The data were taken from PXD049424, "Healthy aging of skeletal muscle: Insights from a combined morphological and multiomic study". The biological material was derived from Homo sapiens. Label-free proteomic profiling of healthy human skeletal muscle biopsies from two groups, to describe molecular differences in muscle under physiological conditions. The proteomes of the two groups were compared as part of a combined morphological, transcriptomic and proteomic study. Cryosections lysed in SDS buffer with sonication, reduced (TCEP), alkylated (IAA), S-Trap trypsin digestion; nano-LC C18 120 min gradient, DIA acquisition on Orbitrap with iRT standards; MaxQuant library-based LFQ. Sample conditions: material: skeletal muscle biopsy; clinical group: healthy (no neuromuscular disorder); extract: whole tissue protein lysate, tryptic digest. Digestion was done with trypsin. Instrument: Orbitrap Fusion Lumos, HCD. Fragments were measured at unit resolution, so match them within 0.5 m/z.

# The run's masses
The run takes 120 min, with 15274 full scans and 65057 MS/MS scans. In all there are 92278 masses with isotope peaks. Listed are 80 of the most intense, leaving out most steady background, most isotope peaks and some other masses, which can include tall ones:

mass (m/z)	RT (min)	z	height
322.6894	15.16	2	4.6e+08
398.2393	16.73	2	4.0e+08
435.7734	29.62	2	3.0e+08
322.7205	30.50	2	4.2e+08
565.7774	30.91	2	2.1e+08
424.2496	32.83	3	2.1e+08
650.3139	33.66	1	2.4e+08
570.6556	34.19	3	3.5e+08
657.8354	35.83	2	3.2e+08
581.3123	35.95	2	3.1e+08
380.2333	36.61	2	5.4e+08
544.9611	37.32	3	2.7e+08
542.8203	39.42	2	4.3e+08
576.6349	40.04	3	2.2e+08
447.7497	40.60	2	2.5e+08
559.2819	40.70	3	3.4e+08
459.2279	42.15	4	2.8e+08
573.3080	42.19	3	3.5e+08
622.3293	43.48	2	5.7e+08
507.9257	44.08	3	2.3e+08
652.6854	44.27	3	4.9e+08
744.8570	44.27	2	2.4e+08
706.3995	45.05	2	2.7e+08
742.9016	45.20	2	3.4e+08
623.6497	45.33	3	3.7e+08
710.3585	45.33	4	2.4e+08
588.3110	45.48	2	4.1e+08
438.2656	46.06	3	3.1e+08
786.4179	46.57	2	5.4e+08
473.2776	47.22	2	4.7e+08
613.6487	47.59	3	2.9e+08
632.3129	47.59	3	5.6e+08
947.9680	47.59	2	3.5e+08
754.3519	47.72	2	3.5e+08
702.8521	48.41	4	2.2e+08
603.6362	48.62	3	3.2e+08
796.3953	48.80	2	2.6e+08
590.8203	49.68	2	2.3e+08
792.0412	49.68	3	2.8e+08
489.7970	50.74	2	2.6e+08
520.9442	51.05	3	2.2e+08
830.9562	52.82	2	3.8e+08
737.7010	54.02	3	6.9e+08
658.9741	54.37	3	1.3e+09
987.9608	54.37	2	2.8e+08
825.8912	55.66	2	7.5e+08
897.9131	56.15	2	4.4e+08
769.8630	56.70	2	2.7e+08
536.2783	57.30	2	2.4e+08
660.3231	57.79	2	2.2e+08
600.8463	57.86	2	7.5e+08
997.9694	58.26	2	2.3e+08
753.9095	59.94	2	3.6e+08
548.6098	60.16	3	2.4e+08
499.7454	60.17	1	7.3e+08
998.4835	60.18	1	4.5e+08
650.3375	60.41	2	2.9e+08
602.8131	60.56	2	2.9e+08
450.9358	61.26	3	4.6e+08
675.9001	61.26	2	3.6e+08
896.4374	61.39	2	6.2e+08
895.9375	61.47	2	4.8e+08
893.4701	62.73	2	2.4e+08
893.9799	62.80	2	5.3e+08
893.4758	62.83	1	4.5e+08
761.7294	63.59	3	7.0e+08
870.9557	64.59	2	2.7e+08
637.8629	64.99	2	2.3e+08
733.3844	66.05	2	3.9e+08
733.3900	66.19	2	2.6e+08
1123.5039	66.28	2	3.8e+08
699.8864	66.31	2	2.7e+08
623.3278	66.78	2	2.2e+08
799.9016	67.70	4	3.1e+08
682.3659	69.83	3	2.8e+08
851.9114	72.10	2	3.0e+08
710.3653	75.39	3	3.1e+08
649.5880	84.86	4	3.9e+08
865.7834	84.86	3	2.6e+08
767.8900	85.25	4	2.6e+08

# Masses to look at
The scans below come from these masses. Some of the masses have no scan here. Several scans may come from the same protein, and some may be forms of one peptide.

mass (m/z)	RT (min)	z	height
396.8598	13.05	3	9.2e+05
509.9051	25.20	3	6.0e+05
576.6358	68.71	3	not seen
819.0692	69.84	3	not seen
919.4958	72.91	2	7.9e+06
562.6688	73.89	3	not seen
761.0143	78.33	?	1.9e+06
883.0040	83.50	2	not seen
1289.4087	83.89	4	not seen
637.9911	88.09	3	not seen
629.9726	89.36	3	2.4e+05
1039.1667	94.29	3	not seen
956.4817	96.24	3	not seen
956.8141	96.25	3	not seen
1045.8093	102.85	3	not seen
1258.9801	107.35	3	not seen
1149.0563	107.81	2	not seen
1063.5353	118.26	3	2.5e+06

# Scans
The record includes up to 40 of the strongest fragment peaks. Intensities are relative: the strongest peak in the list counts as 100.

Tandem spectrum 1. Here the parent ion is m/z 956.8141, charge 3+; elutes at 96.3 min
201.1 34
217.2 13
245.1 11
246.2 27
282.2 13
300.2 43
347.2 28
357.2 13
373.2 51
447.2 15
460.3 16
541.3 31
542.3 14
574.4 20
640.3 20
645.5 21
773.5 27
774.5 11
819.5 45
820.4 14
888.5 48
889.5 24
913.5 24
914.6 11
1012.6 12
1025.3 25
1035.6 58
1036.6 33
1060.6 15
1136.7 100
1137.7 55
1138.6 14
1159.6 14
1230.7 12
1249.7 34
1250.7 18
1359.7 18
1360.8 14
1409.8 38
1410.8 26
Peptide call: EAVFPFQPGSVAEVC[Carbamidomethyl]ITFDQANLTVK at M+1, probability 0.90
From: Galectin-1 (LGALS1, P09382)
Ion assignments:
201.1 34 b2
217.2 13 ?
245.1 11 ?
246.2 27 y2
282.2 13 b3-H2O
300.2 43 b3
347.2 28 y3
357.2 13 ?
373.2 51 ?
447.2 15 b4
460.3 16 y4
541.3 31 ?
542.3 14 ?
574.4 20 y5
640.3 20 ?
645.5 21 y6
773.5 27 y7
774.5 11 y7 M+1
819.5 45 b7 or y14++
820.4 14 ?
888.5 48 y8
889.5 24 y8 M+1
913.5 24 ?
914.6 11 ?
1012.6 12 ?
1025.3 25 y19++
1035.6 58 y9
1036.6 33 y9 M+1
1060.6 15 b10
1136.7 100 y10
1137.7 55 y10 M+1
1138.6 14 ?
1159.6 14 b11
1230.7 12 b12
1249.7 34 y11
1250.7 18 y11 M+1
1359.7 18 b13
1360.8 14 b13 M+1
1409.8 38 y12
1410.8 26 y12 M+1

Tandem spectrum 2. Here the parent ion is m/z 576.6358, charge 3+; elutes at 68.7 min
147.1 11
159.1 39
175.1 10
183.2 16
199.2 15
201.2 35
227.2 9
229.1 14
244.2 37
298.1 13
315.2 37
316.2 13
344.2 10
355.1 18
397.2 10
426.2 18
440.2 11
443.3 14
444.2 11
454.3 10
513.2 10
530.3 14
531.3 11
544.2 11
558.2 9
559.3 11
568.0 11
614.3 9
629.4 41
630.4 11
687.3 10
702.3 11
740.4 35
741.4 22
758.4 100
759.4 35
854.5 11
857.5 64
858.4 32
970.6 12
Peptide call: EVWGTNALVEWQAPK, probability 0.90
From: Myosin-binding protein C, fast-type (MYBPC2, Q14324)
Ion assignments:
147.1 11 y1
159.1 39 W immonium
175.1 10 ?
183.2 16 ?
199.2 15 ?
201.2 35 a2
227.2 9 y2-NH3
229.1 14 b2
244.2 37 y2
298.1 13 y3-NH3
315.2 37 y3
316.2 13 ?
344.2 10 ?
355.1 18 ?
397.2 10 b3-H2O
426.2 18 y4-NH3
440.2 11 ?
443.3 14 y4
444.2 11 ?
454.3 10 b4-H2O
513.2 10 ?
530.3 14 ?
531.3 11 ?
544.2 11 ?
558.2 9 ?
559.3 11 ?
568.0 11 ?
614.3 9 ?
629.4 41 y5
630.4 11 y5 M+1
687.3 10 b6
702.3 11 ?
740.4 35 y6-H2O or b7-H2O
741.4 22 ?
758.4 100 y6 or b7
759.4 35 ?
854.5 11 ?
857.5 64 y7
858.4 32 y7 M+1
970.6 12 y8 or b9

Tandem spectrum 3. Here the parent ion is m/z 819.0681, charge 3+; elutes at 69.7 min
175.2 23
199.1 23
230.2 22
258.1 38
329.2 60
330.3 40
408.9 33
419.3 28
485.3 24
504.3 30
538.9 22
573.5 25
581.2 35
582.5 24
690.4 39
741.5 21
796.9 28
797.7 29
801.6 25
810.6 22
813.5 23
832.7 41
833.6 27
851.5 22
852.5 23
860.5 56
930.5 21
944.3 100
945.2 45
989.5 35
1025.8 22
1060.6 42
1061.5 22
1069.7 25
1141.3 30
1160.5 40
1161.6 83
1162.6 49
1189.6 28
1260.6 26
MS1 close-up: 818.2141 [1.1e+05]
Peptide call: no reliable match

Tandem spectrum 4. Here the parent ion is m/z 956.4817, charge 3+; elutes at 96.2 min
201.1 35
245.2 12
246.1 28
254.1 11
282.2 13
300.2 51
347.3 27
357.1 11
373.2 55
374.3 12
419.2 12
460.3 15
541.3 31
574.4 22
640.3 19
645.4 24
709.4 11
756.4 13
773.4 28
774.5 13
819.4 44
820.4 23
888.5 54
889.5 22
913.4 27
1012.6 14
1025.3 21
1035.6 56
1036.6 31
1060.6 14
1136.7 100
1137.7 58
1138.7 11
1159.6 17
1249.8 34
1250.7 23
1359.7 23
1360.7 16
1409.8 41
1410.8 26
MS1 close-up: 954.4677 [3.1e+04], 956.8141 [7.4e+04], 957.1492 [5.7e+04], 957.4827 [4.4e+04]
Peptide call: EAVFPFQPGSVAEVC[Carbamidomethyl]ITFDQANLTVK, probability 0.99
From: Galectin-1 (LGALS1, P09382)
Ion assignments:
201.1 35 b2
245.2 12 ?
246.1 28 y2
254.1 11 ?
282.2 13 b3-H2O
300.2 51 b3
347.3 27 y3
357.1 11 ?
373.2 55 ?
374.3 12 ?
419.2 12 a4
460.3 15 y4
541.3 31 ?
574.4 22 y5
640.3 19 ?
645.4 24 y6
709.4 11 ?
756.4 13 y7-NH3
773.4 28 y7
774.5 13 y7 M+1
819.4 44 b7 or y14++
820.4 23 ?
888.5 54 y8
889.5 22 y8 M+1
913.4 27 ?
1012.6 14 ?
1025.3 21 y19++
1035.6 56 y9
1036.6 31 y9 M+1
1060.6 14 b10
1136.7 100 y10
1137.7 58 y10 M+1
1138.7 11 ?
1159.6 17 b11
1249.8 34 y11
1250.7 23 y11 M+1
1359.7 23 b13
1360.7 16 b13 M+1
1409.8 41 y12
1410.8 26 y12 M+1

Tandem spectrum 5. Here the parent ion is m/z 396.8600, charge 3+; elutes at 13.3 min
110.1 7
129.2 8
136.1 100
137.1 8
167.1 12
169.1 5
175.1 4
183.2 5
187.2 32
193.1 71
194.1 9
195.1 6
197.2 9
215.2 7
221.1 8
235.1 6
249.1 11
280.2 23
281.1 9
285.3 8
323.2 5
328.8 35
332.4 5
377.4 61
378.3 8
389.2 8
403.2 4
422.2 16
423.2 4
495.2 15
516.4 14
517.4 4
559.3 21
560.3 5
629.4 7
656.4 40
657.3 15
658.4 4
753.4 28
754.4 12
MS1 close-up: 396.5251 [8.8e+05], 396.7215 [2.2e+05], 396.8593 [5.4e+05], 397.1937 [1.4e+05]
Peptide call: GYTLPPHC[Carbamidomethyl]SR at M+1, probability 0.85
From: Creatine kinase M-type (CKM, P06732)
Ion assignments:
110.1 7 H immonium
129.2 8 ?
136.1 100 Y immonium
137.1 8 ?
167.1 12 ?
169.1 5 ?
175.1 4 y1
183.2 5 ?
187.2 32 ?
193.1 71 a2
194.1 9 ?
195.1 6 ?
197.2 9 ?
215.2 7 ?
221.1 8 b2
235.1 6 ?
249.1 11 ?
280.2 23 y4++
281.1 9 ?
285.3 8 ?
323.2 5 ?
328.8 35 y5++
332.4 5 ?
377.4 61 y6++
378.3 8 ?
389.2 8 ?
403.2 4 ?
422.2 16 y3
423.2 4 y3 M+1
495.2 15 ?
516.4 14 ?
517.4 4 ?
559.3 21 y4
560.3 5 y4 M+1
629.4 7 b6
656.4 40 y5
657.3 15 y5 M+1
658.4 4 ?
753.4 28 y6
754.4 12 y6 M+1

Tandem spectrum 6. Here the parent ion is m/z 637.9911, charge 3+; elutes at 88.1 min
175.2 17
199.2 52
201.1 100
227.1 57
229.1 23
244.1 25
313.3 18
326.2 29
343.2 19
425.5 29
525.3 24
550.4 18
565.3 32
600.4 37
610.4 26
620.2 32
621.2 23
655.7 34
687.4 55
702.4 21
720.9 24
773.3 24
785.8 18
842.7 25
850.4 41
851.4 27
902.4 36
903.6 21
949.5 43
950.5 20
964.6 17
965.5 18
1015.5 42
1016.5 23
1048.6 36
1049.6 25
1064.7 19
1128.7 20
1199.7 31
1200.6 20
Peptide call: DLNELQALIEAHFENR, probability 0.99
From: Troponin T, cardiac muscle (TNNT2, P45379)
Ion assignments:
175.2 17 y1
199.2 52 ?
201.1 100 a2
227.1 57 ?
229.1 23 b2
244.1 25 ?
313.3 18 ?
326.2 29 b3-NH3
343.2 19 b3
425.5 29 ?
525.3 24 ?
550.4 18 ?
565.3 32 y4
600.4 37 y10++
610.4 26 ?
620.2 32 ?
621.2 23 ?
655.7 34 ?
687.4 55 ?
702.4 21 y5
720.9 24 y12++
773.3 24 y6
785.8 18 y13++
842.7 25 y14++
850.4 41 ?
851.4 27 ?
902.4 36 y7
903.6 21 y7 M+1
949.5 43 ?
950.5 20 ?
964.6 17 ?
965.5 18 ?
1015.5 42 y8
1016.5 23 y8 M+1
1048.6 36 ?
1049.6 25 ?
1064.7 19 ?
1128.7 20 y9
1199.7 31 y10
1200.6 20 y10 M+1

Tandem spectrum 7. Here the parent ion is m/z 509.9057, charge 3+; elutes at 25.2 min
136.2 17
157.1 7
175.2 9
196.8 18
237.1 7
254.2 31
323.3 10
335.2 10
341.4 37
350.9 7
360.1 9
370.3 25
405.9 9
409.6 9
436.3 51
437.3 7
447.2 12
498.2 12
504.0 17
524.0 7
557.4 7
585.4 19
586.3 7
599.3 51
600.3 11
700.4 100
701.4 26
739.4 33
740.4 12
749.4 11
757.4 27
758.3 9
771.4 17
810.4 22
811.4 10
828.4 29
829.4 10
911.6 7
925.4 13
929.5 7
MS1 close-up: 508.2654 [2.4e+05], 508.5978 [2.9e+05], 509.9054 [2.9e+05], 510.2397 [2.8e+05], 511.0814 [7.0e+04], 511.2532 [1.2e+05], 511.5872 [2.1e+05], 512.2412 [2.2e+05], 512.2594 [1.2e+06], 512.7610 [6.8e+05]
Peptide call: RPSPFDAGTYTC[Carbamidomethyl]R, probability 0.99
From: Myosin-binding protein C, fast-type (MYBPC2, Q14324)
Ion assignments:
136.2 17 Y immonium
157.1 7 y1-H2O
175.2 9 y1
196.8 18 ?
237.1 7 b2-NH3
254.2 31 b2
323.3 10 b3-H2O
335.2 10 y2
341.4 37 b3
350.9 7 ?
360.1 9 ?
370.3 25 y6-H2O++
405.9 9 b8-H2O++ or y7-H2O++
409.6 9 ?
436.3 51 y3
437.3 7 y3 M+1
447.2 12 ?
498.2 12 ?
504.0 17 prec-H2O+++
524.0 7 ?
557.4 7 a5
585.4 19 b5
586.3 7 b5 M+1
599.3 51 y4
600.3 11 y4 M+1
700.4 100 y5
701.4 26 y5 M+1
739.4 33 ?
740.4 12 ?
749.4 11 ?
757.4 27 y6
758.3 9 y6 M+1
771.4 17 b7
810.4 22 b8-H2O or y7-H2O
811.4 10 ?
828.4 29 y7 or b8
829.4 10 ?
911.6 7 b9-H2O
925.4 13 y8-H2O
929.5 7 b9

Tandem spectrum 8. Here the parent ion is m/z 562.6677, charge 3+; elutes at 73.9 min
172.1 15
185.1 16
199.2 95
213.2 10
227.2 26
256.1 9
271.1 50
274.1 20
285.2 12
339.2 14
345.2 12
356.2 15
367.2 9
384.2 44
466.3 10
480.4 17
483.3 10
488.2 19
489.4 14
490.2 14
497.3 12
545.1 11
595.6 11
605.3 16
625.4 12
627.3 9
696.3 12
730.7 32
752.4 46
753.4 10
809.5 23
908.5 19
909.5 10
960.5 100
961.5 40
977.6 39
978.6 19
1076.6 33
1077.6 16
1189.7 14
Peptide call: RIKPIVWPSLPDHK, probability 0.85
From: Interleukin-7 receptor subunit alpha (IL7R, P16871)
Ion assignments:
172.1 15 ?
185.1 16 ?
199.2 95 ?
213.2 10 ?
227.2 26 ?
256.1 9 ?
271.1 50 ?
274.1 20 ?
285.2 12 ?
339.2 14 ?
345.2 12 ?
356.2 15 ?
367.2 9 ?
384.2 44 ?
466.3 10 ?
480.4 17 ?
483.3 10 ?
488.2 19 ?
489.4 14 ?
490.2 14 y8++
497.3 12 ?
545.1 11 ?
595.6 11 ?
605.3 16 ?
625.4 12 ?
627.3 9 ?
696.3 12 y6
730.7 32 ?
752.4 46 ?
753.4 10 ?
809.5 23 ?
908.5 19 ?
909.5 10 ?
960.5 100 ?
961.5 40 ?
977.6 39 ?
978.6 19 ?
1076.6 33 ?
1077.6 16 ?
1189.7 14 ?

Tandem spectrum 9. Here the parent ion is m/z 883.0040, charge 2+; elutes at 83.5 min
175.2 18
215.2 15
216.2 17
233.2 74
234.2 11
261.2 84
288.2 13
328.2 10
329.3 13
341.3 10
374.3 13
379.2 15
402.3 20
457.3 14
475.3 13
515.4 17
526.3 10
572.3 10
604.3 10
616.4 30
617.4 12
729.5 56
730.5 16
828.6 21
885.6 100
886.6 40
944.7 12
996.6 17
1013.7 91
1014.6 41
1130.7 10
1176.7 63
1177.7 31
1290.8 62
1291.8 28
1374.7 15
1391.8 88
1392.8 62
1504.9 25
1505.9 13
Peptide call: FLITNYQGVLTLNIR, probability 0.99
From: Myosin-binding protein C, fast-type (MYBPC2, Q14324)
Ion assignments:
175.2 18 y1
215.2 15 ?
216.2 17 ?
233.2 74 a2
234.2 11 ?
261.2 84 b2
288.2 13 y2
328.2 10 ?
329.3 13 ?
341.3 10 ?
374.3 13 b3
379.2 15 ?
402.3 20 y3
457.3 14 b4-H2O
475.3 13 b4
515.4 17 y4
526.3 10 ?
572.3 10 b5-NH3
604.3 10 ?
616.4 30 y5
617.4 12 y5 M+1
729.5 56 y6
730.5 16 y6 M+1
828.6 21 y7
885.6 100 y8
886.6 40 y8 M+1
944.7 12 ?
996.6 17 y9-NH3
1013.7 91 y9
1014.6 41 y9 M+1
1130.7 10 ?
1176.7 63 y10
1177.7 31 y10 M+1
1290.8 62 y11
1291.8 28 y11 M+1
1374.7 15 y12-NH3
1391.8 88 y12
1392.8 62 y12 M+1
1504.9 25 y13
1505.9 13 y13 M+1

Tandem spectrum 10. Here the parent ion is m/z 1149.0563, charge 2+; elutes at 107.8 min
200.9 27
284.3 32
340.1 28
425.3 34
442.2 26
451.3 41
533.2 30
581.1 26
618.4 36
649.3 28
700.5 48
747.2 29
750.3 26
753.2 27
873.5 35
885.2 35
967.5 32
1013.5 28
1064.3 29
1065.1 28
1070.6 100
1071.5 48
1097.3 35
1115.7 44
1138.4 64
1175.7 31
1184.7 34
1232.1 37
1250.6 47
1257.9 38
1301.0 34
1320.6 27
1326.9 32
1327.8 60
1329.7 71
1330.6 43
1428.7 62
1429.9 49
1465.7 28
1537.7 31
Peptide call: not identified

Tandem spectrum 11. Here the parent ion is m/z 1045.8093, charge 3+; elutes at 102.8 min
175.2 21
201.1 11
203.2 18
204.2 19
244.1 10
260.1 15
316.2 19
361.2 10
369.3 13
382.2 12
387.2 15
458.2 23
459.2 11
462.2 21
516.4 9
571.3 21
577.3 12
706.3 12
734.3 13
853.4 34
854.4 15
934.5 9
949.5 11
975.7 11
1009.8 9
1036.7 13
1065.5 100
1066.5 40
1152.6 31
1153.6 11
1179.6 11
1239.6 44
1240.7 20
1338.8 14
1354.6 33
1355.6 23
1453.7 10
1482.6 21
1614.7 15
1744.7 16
Peptide call: AMLAAIYNTTELVMMQDSSPDFEDTWR, probability 0.99
From: Ubiquinone biosynthesis protein COQ9, mitochondrial (COQ9, O75208)
Ion assignments:
175.2 21 y1
201.1 11 ?
203.2 18 b2
204.2 19 ?
244.1 10 ?
260.1 15 ?
316.2 19 b3
361.2 10 y2
369.3 13 b4-H2O
382.2 12 ?
387.2 15 b4
458.2 23 b5
459.2 11 ?
462.2 21 y3
516.4 9 ?
571.3 21 b6
577.3 12 y4
706.3 12 y5
734.3 13 b7
853.4 34 y6
854.4 15 y6 M+1
934.5 9 ?
949.5 11 b9
975.7 11 ?
1009.8 9 ?
1036.7 13 ?
1065.5 100 y8
1066.5 40 y8 M+1
1152.6 31 y9
1153.6 11 y9 M+1
1179.6 11 b11
1239.6 44 y10
1240.7 20 y10 M+1
1338.8 14 ?
1354.6 33 y11
1355.6 23 y11 M+1
1453.7 10 ?
1482.6 21 y12
1614.7 15 ?
1744.7 16 y14

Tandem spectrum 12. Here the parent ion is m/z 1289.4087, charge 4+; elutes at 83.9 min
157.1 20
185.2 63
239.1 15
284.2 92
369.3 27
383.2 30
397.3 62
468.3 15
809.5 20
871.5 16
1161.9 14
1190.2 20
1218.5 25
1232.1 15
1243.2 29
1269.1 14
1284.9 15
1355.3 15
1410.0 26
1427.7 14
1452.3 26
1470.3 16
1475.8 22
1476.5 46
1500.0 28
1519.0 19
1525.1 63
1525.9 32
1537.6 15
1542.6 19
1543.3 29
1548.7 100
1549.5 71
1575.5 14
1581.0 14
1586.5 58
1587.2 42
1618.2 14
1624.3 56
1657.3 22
Peptide call: no confident match

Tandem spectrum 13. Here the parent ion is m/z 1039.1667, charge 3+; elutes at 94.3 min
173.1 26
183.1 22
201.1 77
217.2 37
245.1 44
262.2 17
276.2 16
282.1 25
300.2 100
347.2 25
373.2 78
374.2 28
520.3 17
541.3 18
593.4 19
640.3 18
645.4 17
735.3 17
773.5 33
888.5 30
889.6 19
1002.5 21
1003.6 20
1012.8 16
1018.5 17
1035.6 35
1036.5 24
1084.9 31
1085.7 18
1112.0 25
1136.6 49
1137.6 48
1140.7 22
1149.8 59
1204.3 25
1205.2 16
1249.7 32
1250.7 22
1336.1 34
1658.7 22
Peptide call: EAVFPFQPGSVAEVC[Glutathione]ITFDQANLTVK, probability 0.35
From: Galectin-1 (LGALS1, P09382), if the peptide is right
Ion assignments:
173.1 26 a2
183.1 22 b2-H2O
201.1 77 b2
217.2 37 ?
245.1 44 ?
262.2 17 ?
276.2 16 ?
282.1 25 b3-H2O
300.2 100 b3
347.2 25 y3
373.2 78 ?
374.2 28 ?
520.3 17 ?
541.3 18 ?
593.4 19 ?
640.3 18 ?
645.4 17 y6
735.3 17 ?
773.5 33 y7
888.5 30 y8
889.6 19 y8 M+1
1002.5 21 ?
1003.6 20 ?
1012.8 16 ?
1018.5 17 y9-NH3
1035.6 35 y9
1036.5 24 y9 M+1
1084.9 31 ?
1085.7 18 ?
1112.0 25 ?
1136.6 49 y10
1137.6 48 ?
1140.7 22 ?
1149.8 59 ?
1204.3 25 y20-H2O++
1205.2 16 ?
1249.7 32 y11
1250.7 22 y11 M+1
1336.1 34 ?
1658.7 22 ?

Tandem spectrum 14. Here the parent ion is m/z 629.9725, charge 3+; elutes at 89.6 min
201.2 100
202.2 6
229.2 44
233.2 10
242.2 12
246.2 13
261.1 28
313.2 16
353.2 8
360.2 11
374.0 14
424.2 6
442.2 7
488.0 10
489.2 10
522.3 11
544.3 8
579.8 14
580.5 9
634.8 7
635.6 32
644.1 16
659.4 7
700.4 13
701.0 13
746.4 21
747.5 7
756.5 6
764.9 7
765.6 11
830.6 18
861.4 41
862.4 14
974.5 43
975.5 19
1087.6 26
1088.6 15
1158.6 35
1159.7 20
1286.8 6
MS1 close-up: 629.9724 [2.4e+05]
Peptide call: TPSDSGGQEDSPAKGLSVR, probability 0.50
From: Transforming acidic coiled-coil-containing protein 2 (TACC2, O95359), if the peptide is right
Ion assignments:
201.2 100 b4++
202.2 6 ?
229.2 44 ?
233.2 10 ?
242.2 12 ?
246.2 13 ?
261.1 28 ?
313.2 16 ?
353.2 8 ?
360.2 11 ?
374.0 14 ?
424.2 6 ?
442.2 7 ?
488.0 10 b10++
489.2 10 ?
522.3 11 b11-H2O++
544.3 8 ?
579.8 14 b12++ or y11++
580.5 9 ?
634.8 7 y12-H2O++
635.6 32 ?
644.1 16 y12++
659.4 7 y6
700.4 13 ?
701.0 13 y14++
746.4 21 ?
747.5 7 ?
756.5 6 ?
764.9 7 ?
765.6 11 ?
830.6 18 ?
861.4 41 ?
862.4 14 ?
974.5 43 b10
975.5 19 b10 M+1
1087.6 26 ?
1088.6 15 ?
1158.6 35 y11 or b12
1159.7 20 ?
1286.8 6 y12

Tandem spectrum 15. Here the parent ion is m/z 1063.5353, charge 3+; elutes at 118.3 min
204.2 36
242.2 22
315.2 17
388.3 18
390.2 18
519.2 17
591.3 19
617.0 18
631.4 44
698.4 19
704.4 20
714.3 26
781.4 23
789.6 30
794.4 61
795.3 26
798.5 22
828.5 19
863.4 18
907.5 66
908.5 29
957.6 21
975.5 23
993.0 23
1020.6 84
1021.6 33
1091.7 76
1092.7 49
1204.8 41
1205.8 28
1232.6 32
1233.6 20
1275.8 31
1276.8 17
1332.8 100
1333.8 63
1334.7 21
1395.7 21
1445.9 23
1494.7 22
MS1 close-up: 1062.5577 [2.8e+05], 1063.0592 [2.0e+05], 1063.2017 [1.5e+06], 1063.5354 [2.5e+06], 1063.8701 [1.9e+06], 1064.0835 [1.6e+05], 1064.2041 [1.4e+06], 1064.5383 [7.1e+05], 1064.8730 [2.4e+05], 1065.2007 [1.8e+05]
Peptide call: NKDQEVNFQEYVTFLGALALIYNEALKG at M+1, probability 0.35
From: Protein S100-A6 (S100A6, P06703), if the peptide is right
Ion assignments:
204.2 36 y2
242.2 22 ?
315.2 17 ?
388.3 18 y4
390.2 18 ?
519.2 17 ?
591.3 19 ?
617.0 18 b10++
631.4 44 y6
698.4 19 b11++
704.4 20 ?
714.3 26 b6
781.4 23 ?
789.6 30 ?
794.4 61 y7
795.3 26 y7 M+1
798.5 22 b13++
828.5 19 b7
863.4 18 ?
907.5 66 y8
908.5 29 y8 M+1
957.6 21 ?
975.5 23 b8
993.0 23 b17++
1020.6 84 y9
1021.6 33 y9 M+1
1091.7 76 y10
1092.7 49 y10 M+1
1204.8 41 y11
1205.8 28 y11 M+1
1232.6 32 b10
1233.6 20 b10 M+1
1275.8 31 y12
1276.8 17 y12 M+1
1332.8 100 y13
1333.8 63 y13 M+1
1334.7 21 ?
1395.7 21 b11
1445.9 23 y14
1494.7 22 b12

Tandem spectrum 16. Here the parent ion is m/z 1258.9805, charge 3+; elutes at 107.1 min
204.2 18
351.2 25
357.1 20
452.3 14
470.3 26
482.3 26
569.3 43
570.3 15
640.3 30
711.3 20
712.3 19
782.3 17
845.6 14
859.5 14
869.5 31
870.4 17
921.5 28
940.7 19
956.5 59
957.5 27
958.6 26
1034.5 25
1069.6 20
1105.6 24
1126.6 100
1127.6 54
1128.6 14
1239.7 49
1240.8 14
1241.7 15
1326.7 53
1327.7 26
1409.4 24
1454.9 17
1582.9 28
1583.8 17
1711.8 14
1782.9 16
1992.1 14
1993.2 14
Peptide call: ILTAALEFVPAHGWTAEAIAEGAQSLGLSSAAASMFGK at M+1, probability 0.90
From: Ubiquinone biosynthesis protein COQ9, mitochondrial (COQ9, O75208)
Ion assignments:
204.2 18 y2
351.2 25 y3
357.1 20 ?
452.3 14 b5-H2O
470.3 26 b5
482.3 26 y4
569.3 43 y5
570.3 15 y5 M+1
640.3 30 y6
711.3 20 y7
712.3 19 ?
782.3 17 y8
845.6 14 ?
859.5 14 b8
869.5 31 y9
870.4 17 y9 M+1
921.5 28 ?
940.7 19 ?
956.5 59 y10
957.5 27 y10 M+1
958.6 26 ?
1034.5 25 ?
1069.6 20 y11
1105.6 24 ?
1126.6 100 y12 or b11
1127.6 54 ?
1128.6 14 ?
1239.7 49 y13
1240.8 14 y13 M+1
1241.7 15 ?
1326.7 53 y14
1327.7 26 y14 M+1
1409.4 24 ?
1454.9 17 y15
1582.9 28 y17
1583.8 17 y17 M+1
1711.8 14 y18
1782.9 16 y19
1992.1 14 b19
1993.2 14 b19 M+1

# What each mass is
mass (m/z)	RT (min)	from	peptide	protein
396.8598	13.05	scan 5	GYTLPPHC[Carbamidomethyl]SR at M+1	CKM
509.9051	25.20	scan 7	RPSPFDAGTYTC[Carbamidomethyl]R	MYBPC2
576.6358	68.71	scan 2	EVWGTNALVEWQAPK	MYBPC2
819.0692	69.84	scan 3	unknown	-
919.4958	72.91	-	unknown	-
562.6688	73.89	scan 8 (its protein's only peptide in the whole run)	RIKPIVWPSLPDHK	IL7R (rests on one peptide)
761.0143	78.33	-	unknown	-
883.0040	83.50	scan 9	FLITNYQGVLTLNIR	MYBPC2
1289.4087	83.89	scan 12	unknown	-
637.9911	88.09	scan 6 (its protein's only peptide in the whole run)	DLNELQALIEAHFENR	TNNT2 (rests on one peptide)
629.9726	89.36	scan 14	TPSDSGGQEDSPAKGLSVR (uncertain)	TACC2, if the peptide is right
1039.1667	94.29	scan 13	EAVFPFQPGSVAEVC[Glutathione]ITFDQANLTVK (only a guess)	LGALS1, if the peptide is right
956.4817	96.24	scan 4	EAVFPFQPGSVAEVC[Carbamidomethyl]ITFDQANLTVK	LGALS1
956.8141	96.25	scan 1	EAVFPFQPGSVAEVC[Carbamidomethyl]ITFDQANLTVK at M+1	LGALS1
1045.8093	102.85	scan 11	AMLAAIYNTTELVMMQDSSPDFEDTWR	COQ9
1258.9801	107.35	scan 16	ILTAALEFVPAHGWTAEAIAEGAQSLGLSSAAASMFGK at M+1	COQ9
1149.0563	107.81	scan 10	unknown	-
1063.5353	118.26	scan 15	NKDQEVNFQEYVTFLGALALIYNEALKG at M+1 (only a guess)	S100A6, if the peptide is right

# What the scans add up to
- Scans 2, 7 and 9: 3 peptides of Myosin-binding protein C, fast-type (MYBPC2, Q14324). These scans cover residues 943-957 and 1094-1121 of its 1141 residues.
- Scans 11 and 16: 2 peptides of Ubiquinone biosynthesis protein COQ9, mitochondrial (COQ9, O75208). These scans cover residues 103-140 and 245-271 of its 318 residues.